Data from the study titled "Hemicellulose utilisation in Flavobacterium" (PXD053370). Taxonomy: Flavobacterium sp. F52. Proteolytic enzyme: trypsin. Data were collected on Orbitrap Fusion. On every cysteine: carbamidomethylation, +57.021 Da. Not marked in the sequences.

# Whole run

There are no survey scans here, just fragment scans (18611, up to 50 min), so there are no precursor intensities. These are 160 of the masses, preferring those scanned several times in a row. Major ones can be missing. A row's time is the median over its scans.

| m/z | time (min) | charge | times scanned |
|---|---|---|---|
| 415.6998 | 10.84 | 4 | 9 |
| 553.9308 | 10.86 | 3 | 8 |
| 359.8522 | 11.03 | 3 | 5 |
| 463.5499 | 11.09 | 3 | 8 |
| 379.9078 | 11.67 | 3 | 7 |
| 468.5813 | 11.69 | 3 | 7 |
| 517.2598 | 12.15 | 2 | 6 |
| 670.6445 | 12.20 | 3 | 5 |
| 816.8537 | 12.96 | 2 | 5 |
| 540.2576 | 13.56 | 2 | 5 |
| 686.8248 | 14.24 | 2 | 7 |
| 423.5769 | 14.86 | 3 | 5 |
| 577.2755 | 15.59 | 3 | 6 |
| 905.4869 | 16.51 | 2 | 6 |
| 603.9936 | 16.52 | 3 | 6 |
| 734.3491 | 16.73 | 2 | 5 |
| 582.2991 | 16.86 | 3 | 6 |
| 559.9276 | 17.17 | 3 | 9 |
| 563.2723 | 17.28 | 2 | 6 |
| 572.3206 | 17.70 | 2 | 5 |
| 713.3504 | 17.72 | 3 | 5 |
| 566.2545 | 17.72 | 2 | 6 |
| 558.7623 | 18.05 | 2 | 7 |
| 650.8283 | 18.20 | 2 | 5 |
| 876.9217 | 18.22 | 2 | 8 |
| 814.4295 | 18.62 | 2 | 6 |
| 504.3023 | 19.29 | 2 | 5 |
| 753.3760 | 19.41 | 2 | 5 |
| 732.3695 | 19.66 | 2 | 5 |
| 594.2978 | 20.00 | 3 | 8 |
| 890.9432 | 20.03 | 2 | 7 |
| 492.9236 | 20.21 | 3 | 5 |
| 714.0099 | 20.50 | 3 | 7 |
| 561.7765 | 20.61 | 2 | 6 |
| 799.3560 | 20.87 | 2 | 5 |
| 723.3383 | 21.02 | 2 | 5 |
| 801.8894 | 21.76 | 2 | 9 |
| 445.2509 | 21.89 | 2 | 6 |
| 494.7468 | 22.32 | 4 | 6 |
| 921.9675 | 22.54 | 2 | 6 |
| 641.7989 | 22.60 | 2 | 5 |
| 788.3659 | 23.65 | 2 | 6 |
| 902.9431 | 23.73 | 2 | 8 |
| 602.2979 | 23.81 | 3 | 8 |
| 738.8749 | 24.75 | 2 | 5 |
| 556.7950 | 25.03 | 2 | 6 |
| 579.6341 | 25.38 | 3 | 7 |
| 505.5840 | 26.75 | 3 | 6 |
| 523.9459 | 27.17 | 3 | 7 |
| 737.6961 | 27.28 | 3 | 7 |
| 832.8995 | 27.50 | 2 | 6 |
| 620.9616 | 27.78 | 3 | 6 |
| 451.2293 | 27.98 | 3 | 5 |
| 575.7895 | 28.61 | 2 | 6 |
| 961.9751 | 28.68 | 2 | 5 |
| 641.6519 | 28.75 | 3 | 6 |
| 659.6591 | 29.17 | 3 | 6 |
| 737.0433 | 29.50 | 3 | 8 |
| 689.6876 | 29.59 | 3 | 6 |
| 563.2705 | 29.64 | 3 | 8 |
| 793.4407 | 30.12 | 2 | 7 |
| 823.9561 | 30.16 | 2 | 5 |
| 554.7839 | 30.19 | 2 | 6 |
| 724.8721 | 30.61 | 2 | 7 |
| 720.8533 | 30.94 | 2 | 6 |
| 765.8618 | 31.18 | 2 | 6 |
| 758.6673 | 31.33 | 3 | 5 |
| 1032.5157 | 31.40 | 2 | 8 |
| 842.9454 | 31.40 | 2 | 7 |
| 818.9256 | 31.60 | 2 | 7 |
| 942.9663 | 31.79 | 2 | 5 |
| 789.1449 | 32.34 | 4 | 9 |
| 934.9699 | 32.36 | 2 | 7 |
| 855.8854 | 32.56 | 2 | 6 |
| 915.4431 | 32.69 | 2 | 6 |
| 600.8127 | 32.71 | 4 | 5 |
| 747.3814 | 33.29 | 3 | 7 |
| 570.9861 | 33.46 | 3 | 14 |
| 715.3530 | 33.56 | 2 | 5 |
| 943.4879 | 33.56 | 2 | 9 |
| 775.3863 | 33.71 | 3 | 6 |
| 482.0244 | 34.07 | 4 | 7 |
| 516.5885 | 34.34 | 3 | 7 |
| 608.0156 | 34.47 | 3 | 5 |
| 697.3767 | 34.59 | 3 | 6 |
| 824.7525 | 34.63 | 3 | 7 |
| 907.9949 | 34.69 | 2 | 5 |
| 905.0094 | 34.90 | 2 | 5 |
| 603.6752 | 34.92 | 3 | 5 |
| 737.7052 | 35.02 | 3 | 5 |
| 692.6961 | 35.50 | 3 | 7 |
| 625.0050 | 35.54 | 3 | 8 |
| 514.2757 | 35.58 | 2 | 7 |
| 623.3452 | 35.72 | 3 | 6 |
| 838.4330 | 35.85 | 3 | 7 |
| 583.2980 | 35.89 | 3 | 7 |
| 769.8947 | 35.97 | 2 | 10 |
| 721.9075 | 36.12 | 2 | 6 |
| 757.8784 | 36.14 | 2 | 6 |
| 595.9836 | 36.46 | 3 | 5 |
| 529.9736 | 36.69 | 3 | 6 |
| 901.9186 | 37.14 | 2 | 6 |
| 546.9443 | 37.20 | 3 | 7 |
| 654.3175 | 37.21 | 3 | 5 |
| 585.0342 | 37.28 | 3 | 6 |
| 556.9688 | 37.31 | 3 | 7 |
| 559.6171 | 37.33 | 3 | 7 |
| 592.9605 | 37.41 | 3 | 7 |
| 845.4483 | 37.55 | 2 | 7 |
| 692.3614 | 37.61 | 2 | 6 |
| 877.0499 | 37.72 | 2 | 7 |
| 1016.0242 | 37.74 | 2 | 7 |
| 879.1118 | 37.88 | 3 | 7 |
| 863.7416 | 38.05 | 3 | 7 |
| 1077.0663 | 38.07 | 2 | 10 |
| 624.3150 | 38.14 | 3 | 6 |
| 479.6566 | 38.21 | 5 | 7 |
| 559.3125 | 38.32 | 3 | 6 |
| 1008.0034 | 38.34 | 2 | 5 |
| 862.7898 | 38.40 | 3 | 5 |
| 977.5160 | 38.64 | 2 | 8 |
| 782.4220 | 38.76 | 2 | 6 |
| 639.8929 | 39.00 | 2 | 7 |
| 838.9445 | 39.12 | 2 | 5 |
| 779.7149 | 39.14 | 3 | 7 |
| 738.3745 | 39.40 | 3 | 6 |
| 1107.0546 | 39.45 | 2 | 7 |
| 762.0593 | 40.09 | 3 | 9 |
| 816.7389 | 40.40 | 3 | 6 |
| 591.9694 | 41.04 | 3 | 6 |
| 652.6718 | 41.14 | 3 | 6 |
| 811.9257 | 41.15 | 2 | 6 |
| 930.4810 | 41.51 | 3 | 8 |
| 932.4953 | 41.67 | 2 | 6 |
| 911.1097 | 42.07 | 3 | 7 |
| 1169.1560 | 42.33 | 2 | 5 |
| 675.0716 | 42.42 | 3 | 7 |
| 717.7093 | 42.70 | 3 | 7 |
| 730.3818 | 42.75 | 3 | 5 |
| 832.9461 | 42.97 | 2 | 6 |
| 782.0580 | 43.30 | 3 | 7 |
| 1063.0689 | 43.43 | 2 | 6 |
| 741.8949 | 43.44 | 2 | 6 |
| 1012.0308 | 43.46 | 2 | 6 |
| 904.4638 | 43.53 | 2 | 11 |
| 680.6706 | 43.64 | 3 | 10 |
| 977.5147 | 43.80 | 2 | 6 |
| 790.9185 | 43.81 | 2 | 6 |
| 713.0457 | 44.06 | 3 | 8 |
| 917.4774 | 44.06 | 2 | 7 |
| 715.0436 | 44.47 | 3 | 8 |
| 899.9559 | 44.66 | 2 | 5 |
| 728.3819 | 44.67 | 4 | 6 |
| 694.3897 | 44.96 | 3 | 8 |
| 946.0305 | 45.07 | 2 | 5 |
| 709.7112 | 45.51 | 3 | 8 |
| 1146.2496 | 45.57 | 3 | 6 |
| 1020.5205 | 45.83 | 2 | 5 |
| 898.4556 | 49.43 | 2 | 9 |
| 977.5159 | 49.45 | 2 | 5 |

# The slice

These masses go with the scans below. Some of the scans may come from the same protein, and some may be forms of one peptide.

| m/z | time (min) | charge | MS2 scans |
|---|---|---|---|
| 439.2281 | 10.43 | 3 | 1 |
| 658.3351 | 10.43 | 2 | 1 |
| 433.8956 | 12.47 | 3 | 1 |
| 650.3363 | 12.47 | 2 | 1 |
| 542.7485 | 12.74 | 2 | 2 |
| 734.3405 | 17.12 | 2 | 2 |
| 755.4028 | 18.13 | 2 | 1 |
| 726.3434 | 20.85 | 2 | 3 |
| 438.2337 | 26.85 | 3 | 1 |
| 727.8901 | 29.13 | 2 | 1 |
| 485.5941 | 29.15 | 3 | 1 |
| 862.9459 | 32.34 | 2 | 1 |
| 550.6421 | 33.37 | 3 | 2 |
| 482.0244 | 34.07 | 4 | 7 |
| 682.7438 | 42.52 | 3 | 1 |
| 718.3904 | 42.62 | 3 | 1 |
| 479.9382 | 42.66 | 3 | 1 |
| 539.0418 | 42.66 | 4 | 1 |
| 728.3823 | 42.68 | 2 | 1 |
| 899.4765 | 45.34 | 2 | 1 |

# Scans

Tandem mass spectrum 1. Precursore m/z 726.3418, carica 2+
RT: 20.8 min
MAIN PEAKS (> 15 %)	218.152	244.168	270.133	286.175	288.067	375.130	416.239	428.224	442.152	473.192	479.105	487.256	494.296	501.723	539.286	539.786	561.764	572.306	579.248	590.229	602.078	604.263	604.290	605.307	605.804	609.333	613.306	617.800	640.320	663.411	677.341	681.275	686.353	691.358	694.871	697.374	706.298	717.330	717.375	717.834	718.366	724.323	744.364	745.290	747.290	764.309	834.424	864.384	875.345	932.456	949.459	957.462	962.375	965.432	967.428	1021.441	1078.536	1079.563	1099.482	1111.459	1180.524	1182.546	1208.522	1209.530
Rank 1: GDAMKDEQSFVPK (99%)
Fragment matches: 244.168: y(2), 375.130: b(4), 473.192: b(9)-17^2+, 539.286: y(9)^2+, 539.786: y(9)^2+ iso1, 640.320: y(11)^2+, 717.330: precursor-18^2+, 717.834: precursor-17^2+, 747.290: b(7), 834.424: y(7), 875.345: b(8), 949.459: y(8), 962.375: b(9), 1180.524: a(11), 1208.522: b(11), 1209.530: b(11) iso1

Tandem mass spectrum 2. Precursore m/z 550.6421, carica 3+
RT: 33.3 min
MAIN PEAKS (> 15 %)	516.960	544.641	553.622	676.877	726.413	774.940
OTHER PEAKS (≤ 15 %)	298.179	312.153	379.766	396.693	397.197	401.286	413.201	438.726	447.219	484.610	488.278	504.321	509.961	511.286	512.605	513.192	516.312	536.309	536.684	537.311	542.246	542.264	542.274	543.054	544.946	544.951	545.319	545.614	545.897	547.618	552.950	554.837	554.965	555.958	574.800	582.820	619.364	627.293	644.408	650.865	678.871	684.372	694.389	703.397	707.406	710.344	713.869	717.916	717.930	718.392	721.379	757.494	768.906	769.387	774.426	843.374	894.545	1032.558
Rank 1: TPVDETLHLKDIIR (99%)
Fragment matches: 298.179: b(3), 312.153: int(PVD), 401.286: y(3), 413.201: b(4), 447.219: b(8)^2+, 484.610: y(12)^3+, 504.321: y(8)^2+, 516.312: y(4), 516.960: y(13)^3+, 542.246: b(5), 544.641: precursor-18^3+, 554.837: y(9)^2+, 619.364: y(10)^2+, 644.408: y(5), 676.877: y(11)^2+, 726.413: y(12)^2+, 757.494: y(6), 774.940: y(13)^2+, 894.545: y(7)

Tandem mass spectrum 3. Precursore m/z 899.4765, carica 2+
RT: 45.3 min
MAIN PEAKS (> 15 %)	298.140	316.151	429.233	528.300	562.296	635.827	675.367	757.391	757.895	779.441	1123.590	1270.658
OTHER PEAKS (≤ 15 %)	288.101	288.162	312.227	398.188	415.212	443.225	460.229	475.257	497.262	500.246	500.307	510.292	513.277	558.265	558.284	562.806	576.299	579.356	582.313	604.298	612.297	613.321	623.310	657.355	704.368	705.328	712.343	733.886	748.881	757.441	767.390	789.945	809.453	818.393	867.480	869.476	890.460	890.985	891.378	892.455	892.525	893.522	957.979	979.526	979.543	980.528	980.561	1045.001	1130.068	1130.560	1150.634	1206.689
Rank 1: no reliable match

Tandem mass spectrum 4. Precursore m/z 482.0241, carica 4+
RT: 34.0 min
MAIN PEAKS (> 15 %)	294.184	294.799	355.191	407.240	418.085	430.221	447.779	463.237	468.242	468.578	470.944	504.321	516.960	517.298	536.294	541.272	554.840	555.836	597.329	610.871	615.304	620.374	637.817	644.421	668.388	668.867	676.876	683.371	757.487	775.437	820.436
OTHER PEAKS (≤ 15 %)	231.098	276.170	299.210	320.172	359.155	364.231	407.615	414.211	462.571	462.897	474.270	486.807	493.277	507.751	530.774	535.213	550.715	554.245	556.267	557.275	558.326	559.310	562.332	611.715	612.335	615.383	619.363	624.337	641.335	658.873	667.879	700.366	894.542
Compared with scan 2, the neutral mass is about 275.16 Da heavier. Recurring here: that scan's y(5), y(6), y(7), y(8)^2+, y(9)^2+, y(10)^2+, y(11)^2+ and y(13)^3+.
Rank 1: FKTPVDETLHLKDIIR (99%)
Fragment matches: 276.170: b(2), 364.231: int(LHL), 447.779: y(7)^2+, 474.270: b(4), 504.321: y(8)^2+, 507.751: b(9)-17^2+, 516.960: y(13)^3+, 517.298: y(13)^3+ iso1, 554.840: y(9)^2+, 619.363: y(10)^2+, 641.335: b(11)^2+, 644.421: y(5), 667.879: y(11)-18^2+, 676.876: y(11)^2+, 757.487: y(6), 894.542: y(7)

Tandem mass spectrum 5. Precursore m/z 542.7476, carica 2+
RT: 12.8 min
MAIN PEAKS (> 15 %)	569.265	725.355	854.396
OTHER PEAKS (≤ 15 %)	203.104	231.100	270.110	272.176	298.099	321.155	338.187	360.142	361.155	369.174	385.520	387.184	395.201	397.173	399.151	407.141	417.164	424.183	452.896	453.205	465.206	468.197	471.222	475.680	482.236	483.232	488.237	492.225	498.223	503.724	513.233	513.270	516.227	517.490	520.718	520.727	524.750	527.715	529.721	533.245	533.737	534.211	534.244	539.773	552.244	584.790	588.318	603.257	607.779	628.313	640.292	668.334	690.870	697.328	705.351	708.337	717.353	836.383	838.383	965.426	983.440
Rank 1: TEEGVSSGYR (99%)
Fragment matches: 203.104: a(2), 231.100: b(2), 321.155: y(2)-17, 338.187: y(2), 360.142: b(3), 395.201: y(3), 399.151: b(4)-18, 417.164: b(4), 465.206: y(4)-17, 482.236: y(4), 488.237: a(5), 492.225: y(9)^2+, 498.223: b(5)-18, 516.227: b(5), 533.737: precursor-18^2+, 534.244: precursor-17^2+, 552.244: y(5)-17, 569.265: y(5), 603.257: b(6), 668.334: y(6), 708.337: y(7)-17, 725.355: y(7), 836.383: y(8)-18, 854.396: y(8), 965.426: y(9)-18, 983.440: y(9)

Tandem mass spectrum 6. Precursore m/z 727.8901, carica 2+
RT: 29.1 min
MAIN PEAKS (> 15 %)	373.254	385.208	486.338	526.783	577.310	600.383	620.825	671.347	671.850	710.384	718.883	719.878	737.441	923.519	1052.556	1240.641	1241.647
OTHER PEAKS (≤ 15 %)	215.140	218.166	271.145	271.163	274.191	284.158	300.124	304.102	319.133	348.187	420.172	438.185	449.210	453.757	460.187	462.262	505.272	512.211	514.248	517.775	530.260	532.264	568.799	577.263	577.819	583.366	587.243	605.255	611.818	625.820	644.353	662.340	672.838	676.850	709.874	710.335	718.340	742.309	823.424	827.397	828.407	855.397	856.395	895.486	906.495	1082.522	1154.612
Rank 1: ITSTEWHNLVVR (99%)
Fragment matches: 215.140: b(2), 274.191: y(2), 284.158: b(3)-18, 373.254: y(3), 385.208: b(4)-18, 438.185: int(WHN), 453.757: y(7)-17^2+, 462.262: y(7)^2+, 486.338: y(4), 514.248: b(5)-18, 517.775: y(8)-18^2+, 526.783: y(8)^2+, 532.264: b(5), 568.799: y(9)-17^2+, 577.310: y(9)^2+, 600.383: y(5), 611.818: y(10)-18^2+, 620.825: y(10)^2+, 662.340: y(11)-18^2+, 671.347: y(11)^2+, 671.850: y(11)^2+ iso1, 718.340: b(6), 718.883: precursor-18^2+, 737.441: y(6), 827.397: a(7), 855.397: b(7), 906.495: y(7)-17, 923.519: y(7), 1052.556: y(8), 1082.522: b(9), 1240.641: y(10), 1241.647: y(10) iso1

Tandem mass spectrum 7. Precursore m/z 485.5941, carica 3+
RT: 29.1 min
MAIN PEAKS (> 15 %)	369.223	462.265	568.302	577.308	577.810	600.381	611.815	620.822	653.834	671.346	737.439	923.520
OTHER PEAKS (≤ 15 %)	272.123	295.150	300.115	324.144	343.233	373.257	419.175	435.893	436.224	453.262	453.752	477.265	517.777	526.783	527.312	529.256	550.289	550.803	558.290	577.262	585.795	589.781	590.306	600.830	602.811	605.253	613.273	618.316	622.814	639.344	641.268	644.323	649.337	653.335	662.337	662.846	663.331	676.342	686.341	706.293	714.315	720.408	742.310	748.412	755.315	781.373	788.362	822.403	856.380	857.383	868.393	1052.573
Same neutral mass as scan 6, in a different charge state and at about the same time. The peaks in common include that scan's y(6), y(7), y(7)^2+, y(8), y(8)^2+, y(9)^2+, y(10)^2+ and y(11)^2+.
Rank 1: ITSTEWHNLVVR (99%)
Fragment matches: 324.144: int(WH), 369.223: y(6)^2+, 373.257: y(3), 419.175: int(TSTE), 453.752: y(7)-17^2+, 462.265: y(7)^2+, 517.777: y(8)-18^2+, 526.783: y(8)^2+, 568.302: y(9)-18^2+, 577.308: y(9)^2+, 577.810: y(9)^2+ iso1, 600.381: y(5), 611.815: y(10)-18^2+, 620.822: y(10)^2+, 662.337: y(11)-18^2+, 671.346: y(11)^2+, 720.408: y(6)-17, 737.439: y(6), 923.520: y(7), 1052.573: y(8)

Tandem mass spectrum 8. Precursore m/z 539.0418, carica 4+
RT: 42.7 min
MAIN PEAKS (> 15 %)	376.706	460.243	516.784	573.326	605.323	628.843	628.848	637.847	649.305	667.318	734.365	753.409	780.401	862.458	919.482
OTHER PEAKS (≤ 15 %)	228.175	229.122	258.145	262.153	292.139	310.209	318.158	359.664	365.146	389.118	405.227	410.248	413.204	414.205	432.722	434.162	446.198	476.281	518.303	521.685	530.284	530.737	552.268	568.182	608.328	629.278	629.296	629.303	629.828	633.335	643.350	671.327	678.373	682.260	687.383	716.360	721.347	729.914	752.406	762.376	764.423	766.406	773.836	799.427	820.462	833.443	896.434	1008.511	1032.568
Rank 1: GPHLFDIVEIIGKEETISR (99%)
Fragment matches: 258.145: int(KE), 262.153: y(2), 292.139: b(3), 405.227: b(4), 460.243: y(8)^2+, 476.281: y(4), 516.784: y(9)^2+, 573.326: y(10)^2+, 605.323: y(5), 628.848: y(11)-18^2+, 637.847: y(11)^2+, 649.305: b(6)-18, 667.318: b(6), 678.373: y(12)-18^2+, 687.383: y(12)^2+, 716.360: y(6)-18, 734.365: y(6), 752.406: a(7), 766.406: b(14)-17^2+, 780.401: b(7), 862.458: y(7), 919.482: y(8), 1008.511: b(9), 1032.568: y(9)

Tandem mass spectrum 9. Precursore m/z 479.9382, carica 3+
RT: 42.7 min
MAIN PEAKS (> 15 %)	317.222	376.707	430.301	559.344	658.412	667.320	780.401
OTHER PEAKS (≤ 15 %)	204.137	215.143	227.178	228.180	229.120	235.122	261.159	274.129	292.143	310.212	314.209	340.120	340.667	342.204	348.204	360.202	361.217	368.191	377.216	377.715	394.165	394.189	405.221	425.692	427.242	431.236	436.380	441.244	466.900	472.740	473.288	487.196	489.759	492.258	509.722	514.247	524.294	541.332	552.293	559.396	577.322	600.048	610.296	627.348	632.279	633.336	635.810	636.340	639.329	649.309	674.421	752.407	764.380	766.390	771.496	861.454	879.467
Relative to scan 8, this peptide measures about 715.35 Da lighter. The peaks in common include scan 8's b(3), b(4), b(6) and b(7). Moved by the same mass: that scan's y(8) to 204.137 (y(2) here), y(9) to 317.222 (y(3) here).
Rank 1: GPHLFDIVEIIGK (85%) / GPHLFDIVEILGK (15%)
Fragment matches under the best match: 204.137: y(2), 261.159: int(LF), 274.129: b(3)-18, 292.143: b(3), 317.222: y(3), 342.204: int(IVE), 348.204: int(PHL), 405.221: b(4), 430.301: y(4), 431.236: b(8)-18^2+, 524.294: a(5), 541.332: y(5)-18, 552.293: b(5), 559.344: y(5), 610.296: int(PHLFD), 639.329: a(6), 649.309: b(6)-18, 658.412: y(6), 667.320: b(6), 752.407: a(7), 771.496: y(7), 780.401: b(7), 861.454: b(8)-18, 879.467: b(8)

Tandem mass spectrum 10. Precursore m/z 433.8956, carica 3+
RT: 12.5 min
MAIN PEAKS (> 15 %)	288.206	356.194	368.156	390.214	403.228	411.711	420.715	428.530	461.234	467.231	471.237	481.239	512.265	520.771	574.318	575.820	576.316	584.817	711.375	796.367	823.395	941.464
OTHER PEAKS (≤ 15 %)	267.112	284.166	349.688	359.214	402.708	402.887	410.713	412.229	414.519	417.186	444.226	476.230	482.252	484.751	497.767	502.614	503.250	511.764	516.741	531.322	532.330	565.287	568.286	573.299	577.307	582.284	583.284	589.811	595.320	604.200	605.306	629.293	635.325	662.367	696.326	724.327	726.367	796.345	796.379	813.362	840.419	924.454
Rank 1: MKVTEHIENAK (99%)
Fragment matches: 356.194: y(6)^2+, 359.214: b(3), 368.156: int(TEH), 390.214: y(10)^3+, 411.711: b(7)-17^2+, 420.715: y(7)^2+, 461.234: y(4), 471.237: y(8)^2+, 476.230: b(8)-17^2+, 481.239: int(TEHI), 484.751: b(8)^2+, 511.764: y(9)-18^2+, 512.265: y(9)-17^2+, 520.771: y(9)^2+, 568.286: b(10)-18^2+, 574.318: y(5), 575.820: y(10)-18^2+, 584.817: y(10)^2+, 711.375: y(6), 726.367: b(6), 823.395: y(7)-17, 840.419: y(7), 924.454: y(8)-17, 941.464: y(8)

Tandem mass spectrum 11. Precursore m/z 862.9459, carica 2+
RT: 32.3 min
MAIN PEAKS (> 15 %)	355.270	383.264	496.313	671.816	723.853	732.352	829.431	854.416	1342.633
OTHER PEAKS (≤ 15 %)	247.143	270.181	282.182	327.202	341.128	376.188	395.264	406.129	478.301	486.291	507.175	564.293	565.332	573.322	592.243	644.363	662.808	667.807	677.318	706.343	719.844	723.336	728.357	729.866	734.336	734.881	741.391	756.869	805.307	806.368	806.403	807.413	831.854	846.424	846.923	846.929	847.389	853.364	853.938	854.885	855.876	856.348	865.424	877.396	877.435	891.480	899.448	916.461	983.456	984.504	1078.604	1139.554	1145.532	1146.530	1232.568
Rank 1: LVGLPTCPQDASPEIK (99%)
Fragment matches: 270.181: b(3), 355.270: a(4), 383.264: b(4), 486.291: y(4), 573.322: y(5), 644.363: y(6), 662.808: y(12)-18^2+, 671.816: y(12)^2+, 719.844: y(13)-17^2+, 728.357: y(13)^2+, 741.391: b(7), 756.869: y(14)^2+, 806.403: y(15)^2+, 853.938: precursor-18^2+, 984.504: y(9), 1342.633: y(12)

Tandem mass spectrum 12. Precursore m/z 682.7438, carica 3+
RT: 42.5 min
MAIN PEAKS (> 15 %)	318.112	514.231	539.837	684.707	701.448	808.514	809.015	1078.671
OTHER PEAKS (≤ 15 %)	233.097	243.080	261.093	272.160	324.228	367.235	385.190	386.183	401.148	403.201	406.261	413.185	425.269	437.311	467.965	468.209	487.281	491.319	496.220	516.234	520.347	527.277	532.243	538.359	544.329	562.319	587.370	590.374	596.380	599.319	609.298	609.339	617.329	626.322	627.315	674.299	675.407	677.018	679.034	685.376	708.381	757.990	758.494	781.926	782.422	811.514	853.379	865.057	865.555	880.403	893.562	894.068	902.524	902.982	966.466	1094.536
Rank 1: EMGITIPIIPGIKPIAVQR (99%)
Fragment matches: 233.097: a(2), 243.080: b(2)-18, 261.093: b(2), 272.160: int(GIT), 318.112: b(3), 324.228: int(IPI), 403.201: int(MGIT), 406.261: y(7)^2+, 413.185: b(4)-18, 437.311: int(IPII), 491.319: y(9)^2+, 514.231: b(5)-18, 532.243: b(5), 539.837: y(10)^2+, 596.380: y(11)^2+, 627.315: b(6)-18, 701.448: y(13)^2+, 757.990: y(14)^2+, 758.494: y(14)^2+ iso1, 808.514: y(15)^2+, 809.015: y(15)^2+ iso1, 811.514: y(7), 865.057: y(16)^2+, 865.555: y(16)^2+ iso1, 893.562: y(17)^2+, 894.068: y(17)^2+ iso1, 1078.671: y(10)

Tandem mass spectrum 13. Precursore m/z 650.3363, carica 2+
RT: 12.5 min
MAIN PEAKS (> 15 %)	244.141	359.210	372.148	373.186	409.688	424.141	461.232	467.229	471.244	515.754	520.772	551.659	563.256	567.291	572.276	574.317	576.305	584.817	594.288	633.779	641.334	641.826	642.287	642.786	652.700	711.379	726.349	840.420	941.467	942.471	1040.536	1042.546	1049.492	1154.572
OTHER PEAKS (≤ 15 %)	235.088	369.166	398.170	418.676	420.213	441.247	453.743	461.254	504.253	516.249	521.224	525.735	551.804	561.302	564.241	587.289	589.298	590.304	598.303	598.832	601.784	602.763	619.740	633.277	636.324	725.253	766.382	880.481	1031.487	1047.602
Same neutral mass as scan 10, in a different charge state and at about the same time. Recurring here: that scan's y(4), y(5), y(6), y(7), y(8), y(8)^2+, y(9)^2+ and y(10)^2+.
Rank 1: MKVTEHIENAK (99%)
Fragment matches: 359.210: b(3), 461.232: y(4), 471.244: y(8)^2+, 520.772: y(9)^2+, 561.302: a(5), 572.276: b(5)-17, 574.317: y(5), 576.305: y(10)-17^2+, 584.817: y(10)^2+, 589.298: b(5), 641.334: precursor-18^2+, 641.826: precursor-17^2+, 711.379: y(6), 726.349: b(6), 840.420: y(7), 941.467: y(8), 1040.536: y(9)

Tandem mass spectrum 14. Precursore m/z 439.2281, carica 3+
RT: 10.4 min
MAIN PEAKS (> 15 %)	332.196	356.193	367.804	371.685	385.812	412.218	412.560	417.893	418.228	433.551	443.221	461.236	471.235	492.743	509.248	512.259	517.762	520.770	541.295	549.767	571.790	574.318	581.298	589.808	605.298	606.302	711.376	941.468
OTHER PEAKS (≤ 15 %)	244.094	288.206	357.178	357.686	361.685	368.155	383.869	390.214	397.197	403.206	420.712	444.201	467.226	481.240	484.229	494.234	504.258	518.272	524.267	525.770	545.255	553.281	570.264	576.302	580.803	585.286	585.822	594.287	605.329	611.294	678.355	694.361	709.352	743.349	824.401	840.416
Against scan 10, this peptide measures about 16.00 Da heavier. Recurring here: that scan's y(6), y(6)^2+, y(7), y(7)^2+, y(8), y(8)^2+, y(9)^2+ and y(10)^3+. Shifted by that mass, divided by the ion's charge: scan 10's b(8)^2+ to 492.743.
Rank 1: M(+15.99)KVTEHIENAK (99%)
Fragment matches: 244.094: int(EN), 332.196: y(3), 356.193: y(6)^2+, 357.178: int(IEN), 368.155: int(TEH), 371.685: b(6)^2+, 390.214: y(10)^3+, 417.893: precursor-64^3+, 418.228: precursor-64^3+ iso1, 420.712: y(7)^2+, 433.551: precursor-17^3+, 443.221: y(4)-18, 444.201: y(4)-17, 461.236: y(4), 467.226: int(VTEH), 471.235: y(8)^2+, 481.240: int(TEHI), 484.229: b(8)-17^2+, 492.743: b(8)^2+, 494.234: int(HIEN), 512.259: y(9)-17^2+, 520.770: y(9)^2+, 541.295: b(5)-64, 549.767: b(9)^2+, 574.318: y(5), 576.302: y(10)-17^2+, 585.286: b(10)^2+, 605.298: b(5), 678.355: b(6)-64, 694.361: y(6)-17, 711.376: y(6), 840.416: y(7), 941.468: y(8)

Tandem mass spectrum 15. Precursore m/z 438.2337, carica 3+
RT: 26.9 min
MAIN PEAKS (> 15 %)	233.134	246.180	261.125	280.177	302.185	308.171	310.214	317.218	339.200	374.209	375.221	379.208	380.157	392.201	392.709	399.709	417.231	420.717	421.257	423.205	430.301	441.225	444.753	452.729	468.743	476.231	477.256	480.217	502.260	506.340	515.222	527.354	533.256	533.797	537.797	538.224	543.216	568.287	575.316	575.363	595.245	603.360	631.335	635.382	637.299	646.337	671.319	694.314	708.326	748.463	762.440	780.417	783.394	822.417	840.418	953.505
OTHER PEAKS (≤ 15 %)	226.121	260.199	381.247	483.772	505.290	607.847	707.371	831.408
Rank 1: VM(+15.99)LIGHLGDDVK (99%)
Fragment matches: 246.180: y(2), 308.171: int(IGH), 374.209: int(M(+15.99)LI), 392.201: y(7)^2+, 420.717: y(8)^2+, 421.257: int(LIGH), 468.743: y(9)-17^2+, 476.231: y(4), 477.256: y(9)^2+, 533.256: y(5), 533.797: y(10)^2+, 603.360: b(6)-64, 646.337: y(6), 762.440: b(7)-18, 783.394: y(7), 822.417: y(8)-18, 840.418: y(8), 953.505: y(9)

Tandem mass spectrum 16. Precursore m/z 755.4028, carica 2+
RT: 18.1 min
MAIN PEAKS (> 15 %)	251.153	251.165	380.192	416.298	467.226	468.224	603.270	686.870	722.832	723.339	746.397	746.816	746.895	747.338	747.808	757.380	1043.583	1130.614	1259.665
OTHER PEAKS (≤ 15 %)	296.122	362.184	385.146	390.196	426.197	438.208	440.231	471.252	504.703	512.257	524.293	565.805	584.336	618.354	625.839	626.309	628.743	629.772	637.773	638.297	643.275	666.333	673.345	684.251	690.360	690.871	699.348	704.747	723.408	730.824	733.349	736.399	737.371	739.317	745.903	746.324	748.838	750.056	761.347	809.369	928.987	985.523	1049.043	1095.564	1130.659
Rank 1: HLESPSLQSDLKR (99%)
Fragment matches: 251.153: b(2), 362.184: b(3)-18, 380.192: b(3), 416.298: y(3), 467.226: b(4), 565.805: y(10)^2+, 618.354: y(5), 686.870: y(12)^2+, 746.397: precursor-18^2+, 746.895: precursor-17^2+, 1043.583: y(9), 1130.614: y(10), 1259.665: y(11)

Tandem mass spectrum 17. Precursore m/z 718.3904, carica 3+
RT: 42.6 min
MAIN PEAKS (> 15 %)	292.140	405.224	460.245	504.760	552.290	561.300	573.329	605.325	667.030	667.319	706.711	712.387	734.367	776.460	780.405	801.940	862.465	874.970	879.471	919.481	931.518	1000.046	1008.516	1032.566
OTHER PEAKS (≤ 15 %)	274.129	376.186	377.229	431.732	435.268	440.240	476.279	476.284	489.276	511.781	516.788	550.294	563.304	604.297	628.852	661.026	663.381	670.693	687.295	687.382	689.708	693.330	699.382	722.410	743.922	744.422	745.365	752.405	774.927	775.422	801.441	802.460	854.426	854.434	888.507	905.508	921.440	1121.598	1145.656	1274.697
Same neutral mass as scan 8, at another charge and at about the same time. The peaks in common include that scan's y(6), y(7), y(8), y(8)^2+, y(9), y(9)^2+, y(10)^2+ and y(12)^2+.
Rank 1: GPHLFDIVEIIGKEETISR (99%)
Fragment matches: 274.129: b(3)-18, 292.140: b(3), 376.186: int(LFD), 377.229: a(4), 405.224: b(4), 431.732: y(7)^2+, 440.240: b(8)^2+, 460.245: y(8)^2+, 476.284: y(4), 504.760: b(9)^2+, 516.788: y(9)^2+, 552.290: b(5), 561.300: b(10)^2+, 573.329: y(10)^2+, 605.325: y(5), 628.852: y(11)-18^2+, 667.030: y(17)^3+, 667.319: b(6), 687.382: y(12)^2+, 699.382: y(18)^3+, 712.387: precursor-18^3+, 734.367: y(6), 743.922: y(13)^2+, 744.422: y(13)^2+ iso1, 752.405: a(7), 774.927: b(14)^2+, 775.422: b(14)^2+ iso1, 780.405: b(7), 801.441: y(14)^2+, 862.465: y(7), 874.970: y(15)^2+, 879.471: b(8), 919.481: y(8), 931.518: y(16)^2+, 1000.046: y(17)^2+, 1008.516: b(9), 1032.566: y(9), 1121.598: b(10), 1145.656: y(10), 1274.697: y(11)

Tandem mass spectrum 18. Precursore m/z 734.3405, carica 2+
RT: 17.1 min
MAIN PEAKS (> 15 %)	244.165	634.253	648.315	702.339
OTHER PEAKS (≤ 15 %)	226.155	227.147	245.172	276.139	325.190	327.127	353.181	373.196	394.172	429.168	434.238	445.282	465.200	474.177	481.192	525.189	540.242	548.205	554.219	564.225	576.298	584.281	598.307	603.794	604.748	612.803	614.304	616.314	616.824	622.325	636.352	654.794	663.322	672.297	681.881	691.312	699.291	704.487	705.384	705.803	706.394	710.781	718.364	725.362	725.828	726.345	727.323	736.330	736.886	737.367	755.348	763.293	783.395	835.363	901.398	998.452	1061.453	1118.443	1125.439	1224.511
Compared with scan 1, this peptide measures about 16.00 Da heavier. Shared peaks include that scan's y(2). Moved by the same mass, divided by the ion's charge: that scan's b(7) to 763.293, b(11) to 1224.511, y(11)^2+ to 648.315.
Rank 1: GDAM(+15.99)KDEQSFVPK (99%)
Fragment matches: 226.155: y(2)-18, 244.165: y(2), 327.127: b(4)-64, 554.219: b(10)-18^2+, 603.794: y(10)-18^2+, 612.803: y(10)^2+, 616.314: y(11)-64^2+, 634.253: b(6), 648.315: y(11)^2+, 699.291: b(7)-64, 702.339: precursor-64^2+, 705.384: y(6), 725.828: precursor-17^2+, 763.293: b(7), 1061.453: b(10)-64, 1125.439: b(10), 1224.511: b(11)

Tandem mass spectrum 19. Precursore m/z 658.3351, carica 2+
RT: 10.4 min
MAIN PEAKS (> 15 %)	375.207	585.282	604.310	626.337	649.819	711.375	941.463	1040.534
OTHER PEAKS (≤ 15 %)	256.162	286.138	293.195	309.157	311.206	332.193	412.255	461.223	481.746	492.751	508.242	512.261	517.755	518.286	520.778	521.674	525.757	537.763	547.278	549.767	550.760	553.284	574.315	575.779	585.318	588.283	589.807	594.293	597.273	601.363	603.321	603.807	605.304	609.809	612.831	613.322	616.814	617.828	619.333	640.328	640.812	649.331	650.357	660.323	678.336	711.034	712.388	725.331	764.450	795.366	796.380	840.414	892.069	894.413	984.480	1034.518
Same neutral mass as scan 14, at another charge and at about the same time. Shared peaks include scan 14's b(9)^2+, b(10)^2+, y(3), y(5), y(6), y(7), y(8) and y(9)^2+.
Rank 1: M(+15.99)KVTEHIENAK (99%)
Fragment matches: 311.206: b(3)-64, 332.193: y(3), 375.207: b(3), 412.255: b(4)-64, 492.751: b(8)^2+, 512.261: y(9)-17^2+, 520.778: y(9)^2+, 549.767: b(9)^2+, 574.315: y(5), 585.282: b(10)^2+, 605.304: b(5), 626.337: precursor-64^2+, 649.331: precursor-18^2+, 649.819: precursor-17^2+, 711.375: y(6), 725.331: b(6)-17, 840.414: y(7), 941.463: y(8), 984.480: b(8), 1034.518: b(9)-64, 1040.534: y(9)

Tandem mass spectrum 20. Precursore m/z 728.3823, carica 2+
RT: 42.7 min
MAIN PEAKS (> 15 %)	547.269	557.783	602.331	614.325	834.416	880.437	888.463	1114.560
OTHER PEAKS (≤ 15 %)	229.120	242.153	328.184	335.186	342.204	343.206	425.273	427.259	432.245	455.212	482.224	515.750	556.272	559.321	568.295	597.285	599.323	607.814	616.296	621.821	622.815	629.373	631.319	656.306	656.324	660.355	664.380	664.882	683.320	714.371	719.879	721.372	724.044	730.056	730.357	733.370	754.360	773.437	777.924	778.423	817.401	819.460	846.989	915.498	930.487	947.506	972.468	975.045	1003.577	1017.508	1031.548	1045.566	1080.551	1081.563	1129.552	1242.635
Rank 1: IDLPEDLIDAVDK (99%)
Fragment matches: 229.120: b(2), 342.204: b(3), 432.245: y(4), 455.212: int(DLPE), 547.269: y(5), 557.783: y(10)^2+, 568.295: b(5), 614.325: y(11)^2+, 660.355: y(6), 683.320: b(6), 773.437: y(7), 888.463: y(8), 1017.508: y(9), 1114.560: y(10)

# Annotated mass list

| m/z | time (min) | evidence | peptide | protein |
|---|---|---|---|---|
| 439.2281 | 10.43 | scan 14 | M(+15.99)KVTEHIENAK | Methylenetetrahydrofolate reductase (A0A444W3S2) |
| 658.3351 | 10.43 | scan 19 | M(+15.99)KVTEHIENAK | Methylenetetrahydrofolate reductase (A0A444W3S2) |
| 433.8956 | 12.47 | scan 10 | MKVTEHIENAK | Methylenetetrahydrofolate reductase (A0A444W3S2) |
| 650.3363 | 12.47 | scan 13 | MKVTEHIENAK | Methylenetetrahydrofolate reductase (A0A444W3S2) |
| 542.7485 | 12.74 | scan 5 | TEEGVSSGYR | gltX |
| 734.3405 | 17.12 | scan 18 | GDAM(+15.99)KDEQSFVPK | Methylenetetrahydrofolate reductase (A0A444W3S2) |
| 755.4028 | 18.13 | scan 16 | HLESPSLQSDLKR | Methylenetetrahydrofolate reductase (A0A444W3S2) |
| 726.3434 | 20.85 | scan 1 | GDAMKDEQSFVPK | Methylenetetrahydrofolate reductase (A0A444W3S2) |
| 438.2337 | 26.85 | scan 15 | VM(+15.99)LIGHLGDDVK | Single-stranded DNA-binding protein (A0AAC9GHF3) |
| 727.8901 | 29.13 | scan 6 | ITSTEWHNLVVR | Single-stranded DNA-binding protein (A0AAC9GHF3) |
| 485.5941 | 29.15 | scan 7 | ITSTEWHNLVVR | Single-stranded DNA-binding protein (A0AAC9GHF3) |
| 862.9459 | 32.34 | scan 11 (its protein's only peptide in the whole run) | LVGLPTCPQDASPEIK | HAD-IIIA family hydrolase (A0AA94F0C2) (rests on one peptide) |
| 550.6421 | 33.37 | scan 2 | TPVDETLHLKDIIR | gltX |
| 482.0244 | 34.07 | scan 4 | FKTPVDETLHLKDIIR | gltX |
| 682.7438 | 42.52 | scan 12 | EMGITIPIIPGIKPIAVQR | Methylenetetrahydrofolate reductase (A0A444W3S2) |
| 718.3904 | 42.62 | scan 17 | GPHLFDIVEIIGKEETISR | gltX |
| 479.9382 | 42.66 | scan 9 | GPHLFDIVEIIGK | gltX |
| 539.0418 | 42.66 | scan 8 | GPHLFDIVEIIGKEETISR | gltX |
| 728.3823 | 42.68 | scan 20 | IDLPEDLIDAVDK | Methylenetetrahydrofolate reductase (A0A444W3S2) |
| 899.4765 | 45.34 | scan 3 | unassigned | - |

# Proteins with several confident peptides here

- Scans 1, 10, 12, 13, 14, 16, 18, 19 and 20: 5 peptides of Methylenetetrahydrofolate reductase (NU08_1112, A0A444W3S2, Flavobacterium anhuiense). These scans cover residues 1-11, 126-138, 184-196, 228-246 and 257-269 of its 318 residues.
- Scans 2, 4, 5, 8, 9 and 17: 5 peptides of Glutamate--tRNA ligase (gltX, A0ABY0LFA9, Flavobacterium anhuiense). These scans cover residues 171-186, 287-296 and 482-500 of its 508 residues.
- Scans 6, 7 and 15: 2 peptides of Single-stranded DNA-binding protein (ssb_1, A0AAC9GHF3, Flavobacterium anhuiense). These scans cover residues 16-27 and 57-68 of its 154 residues.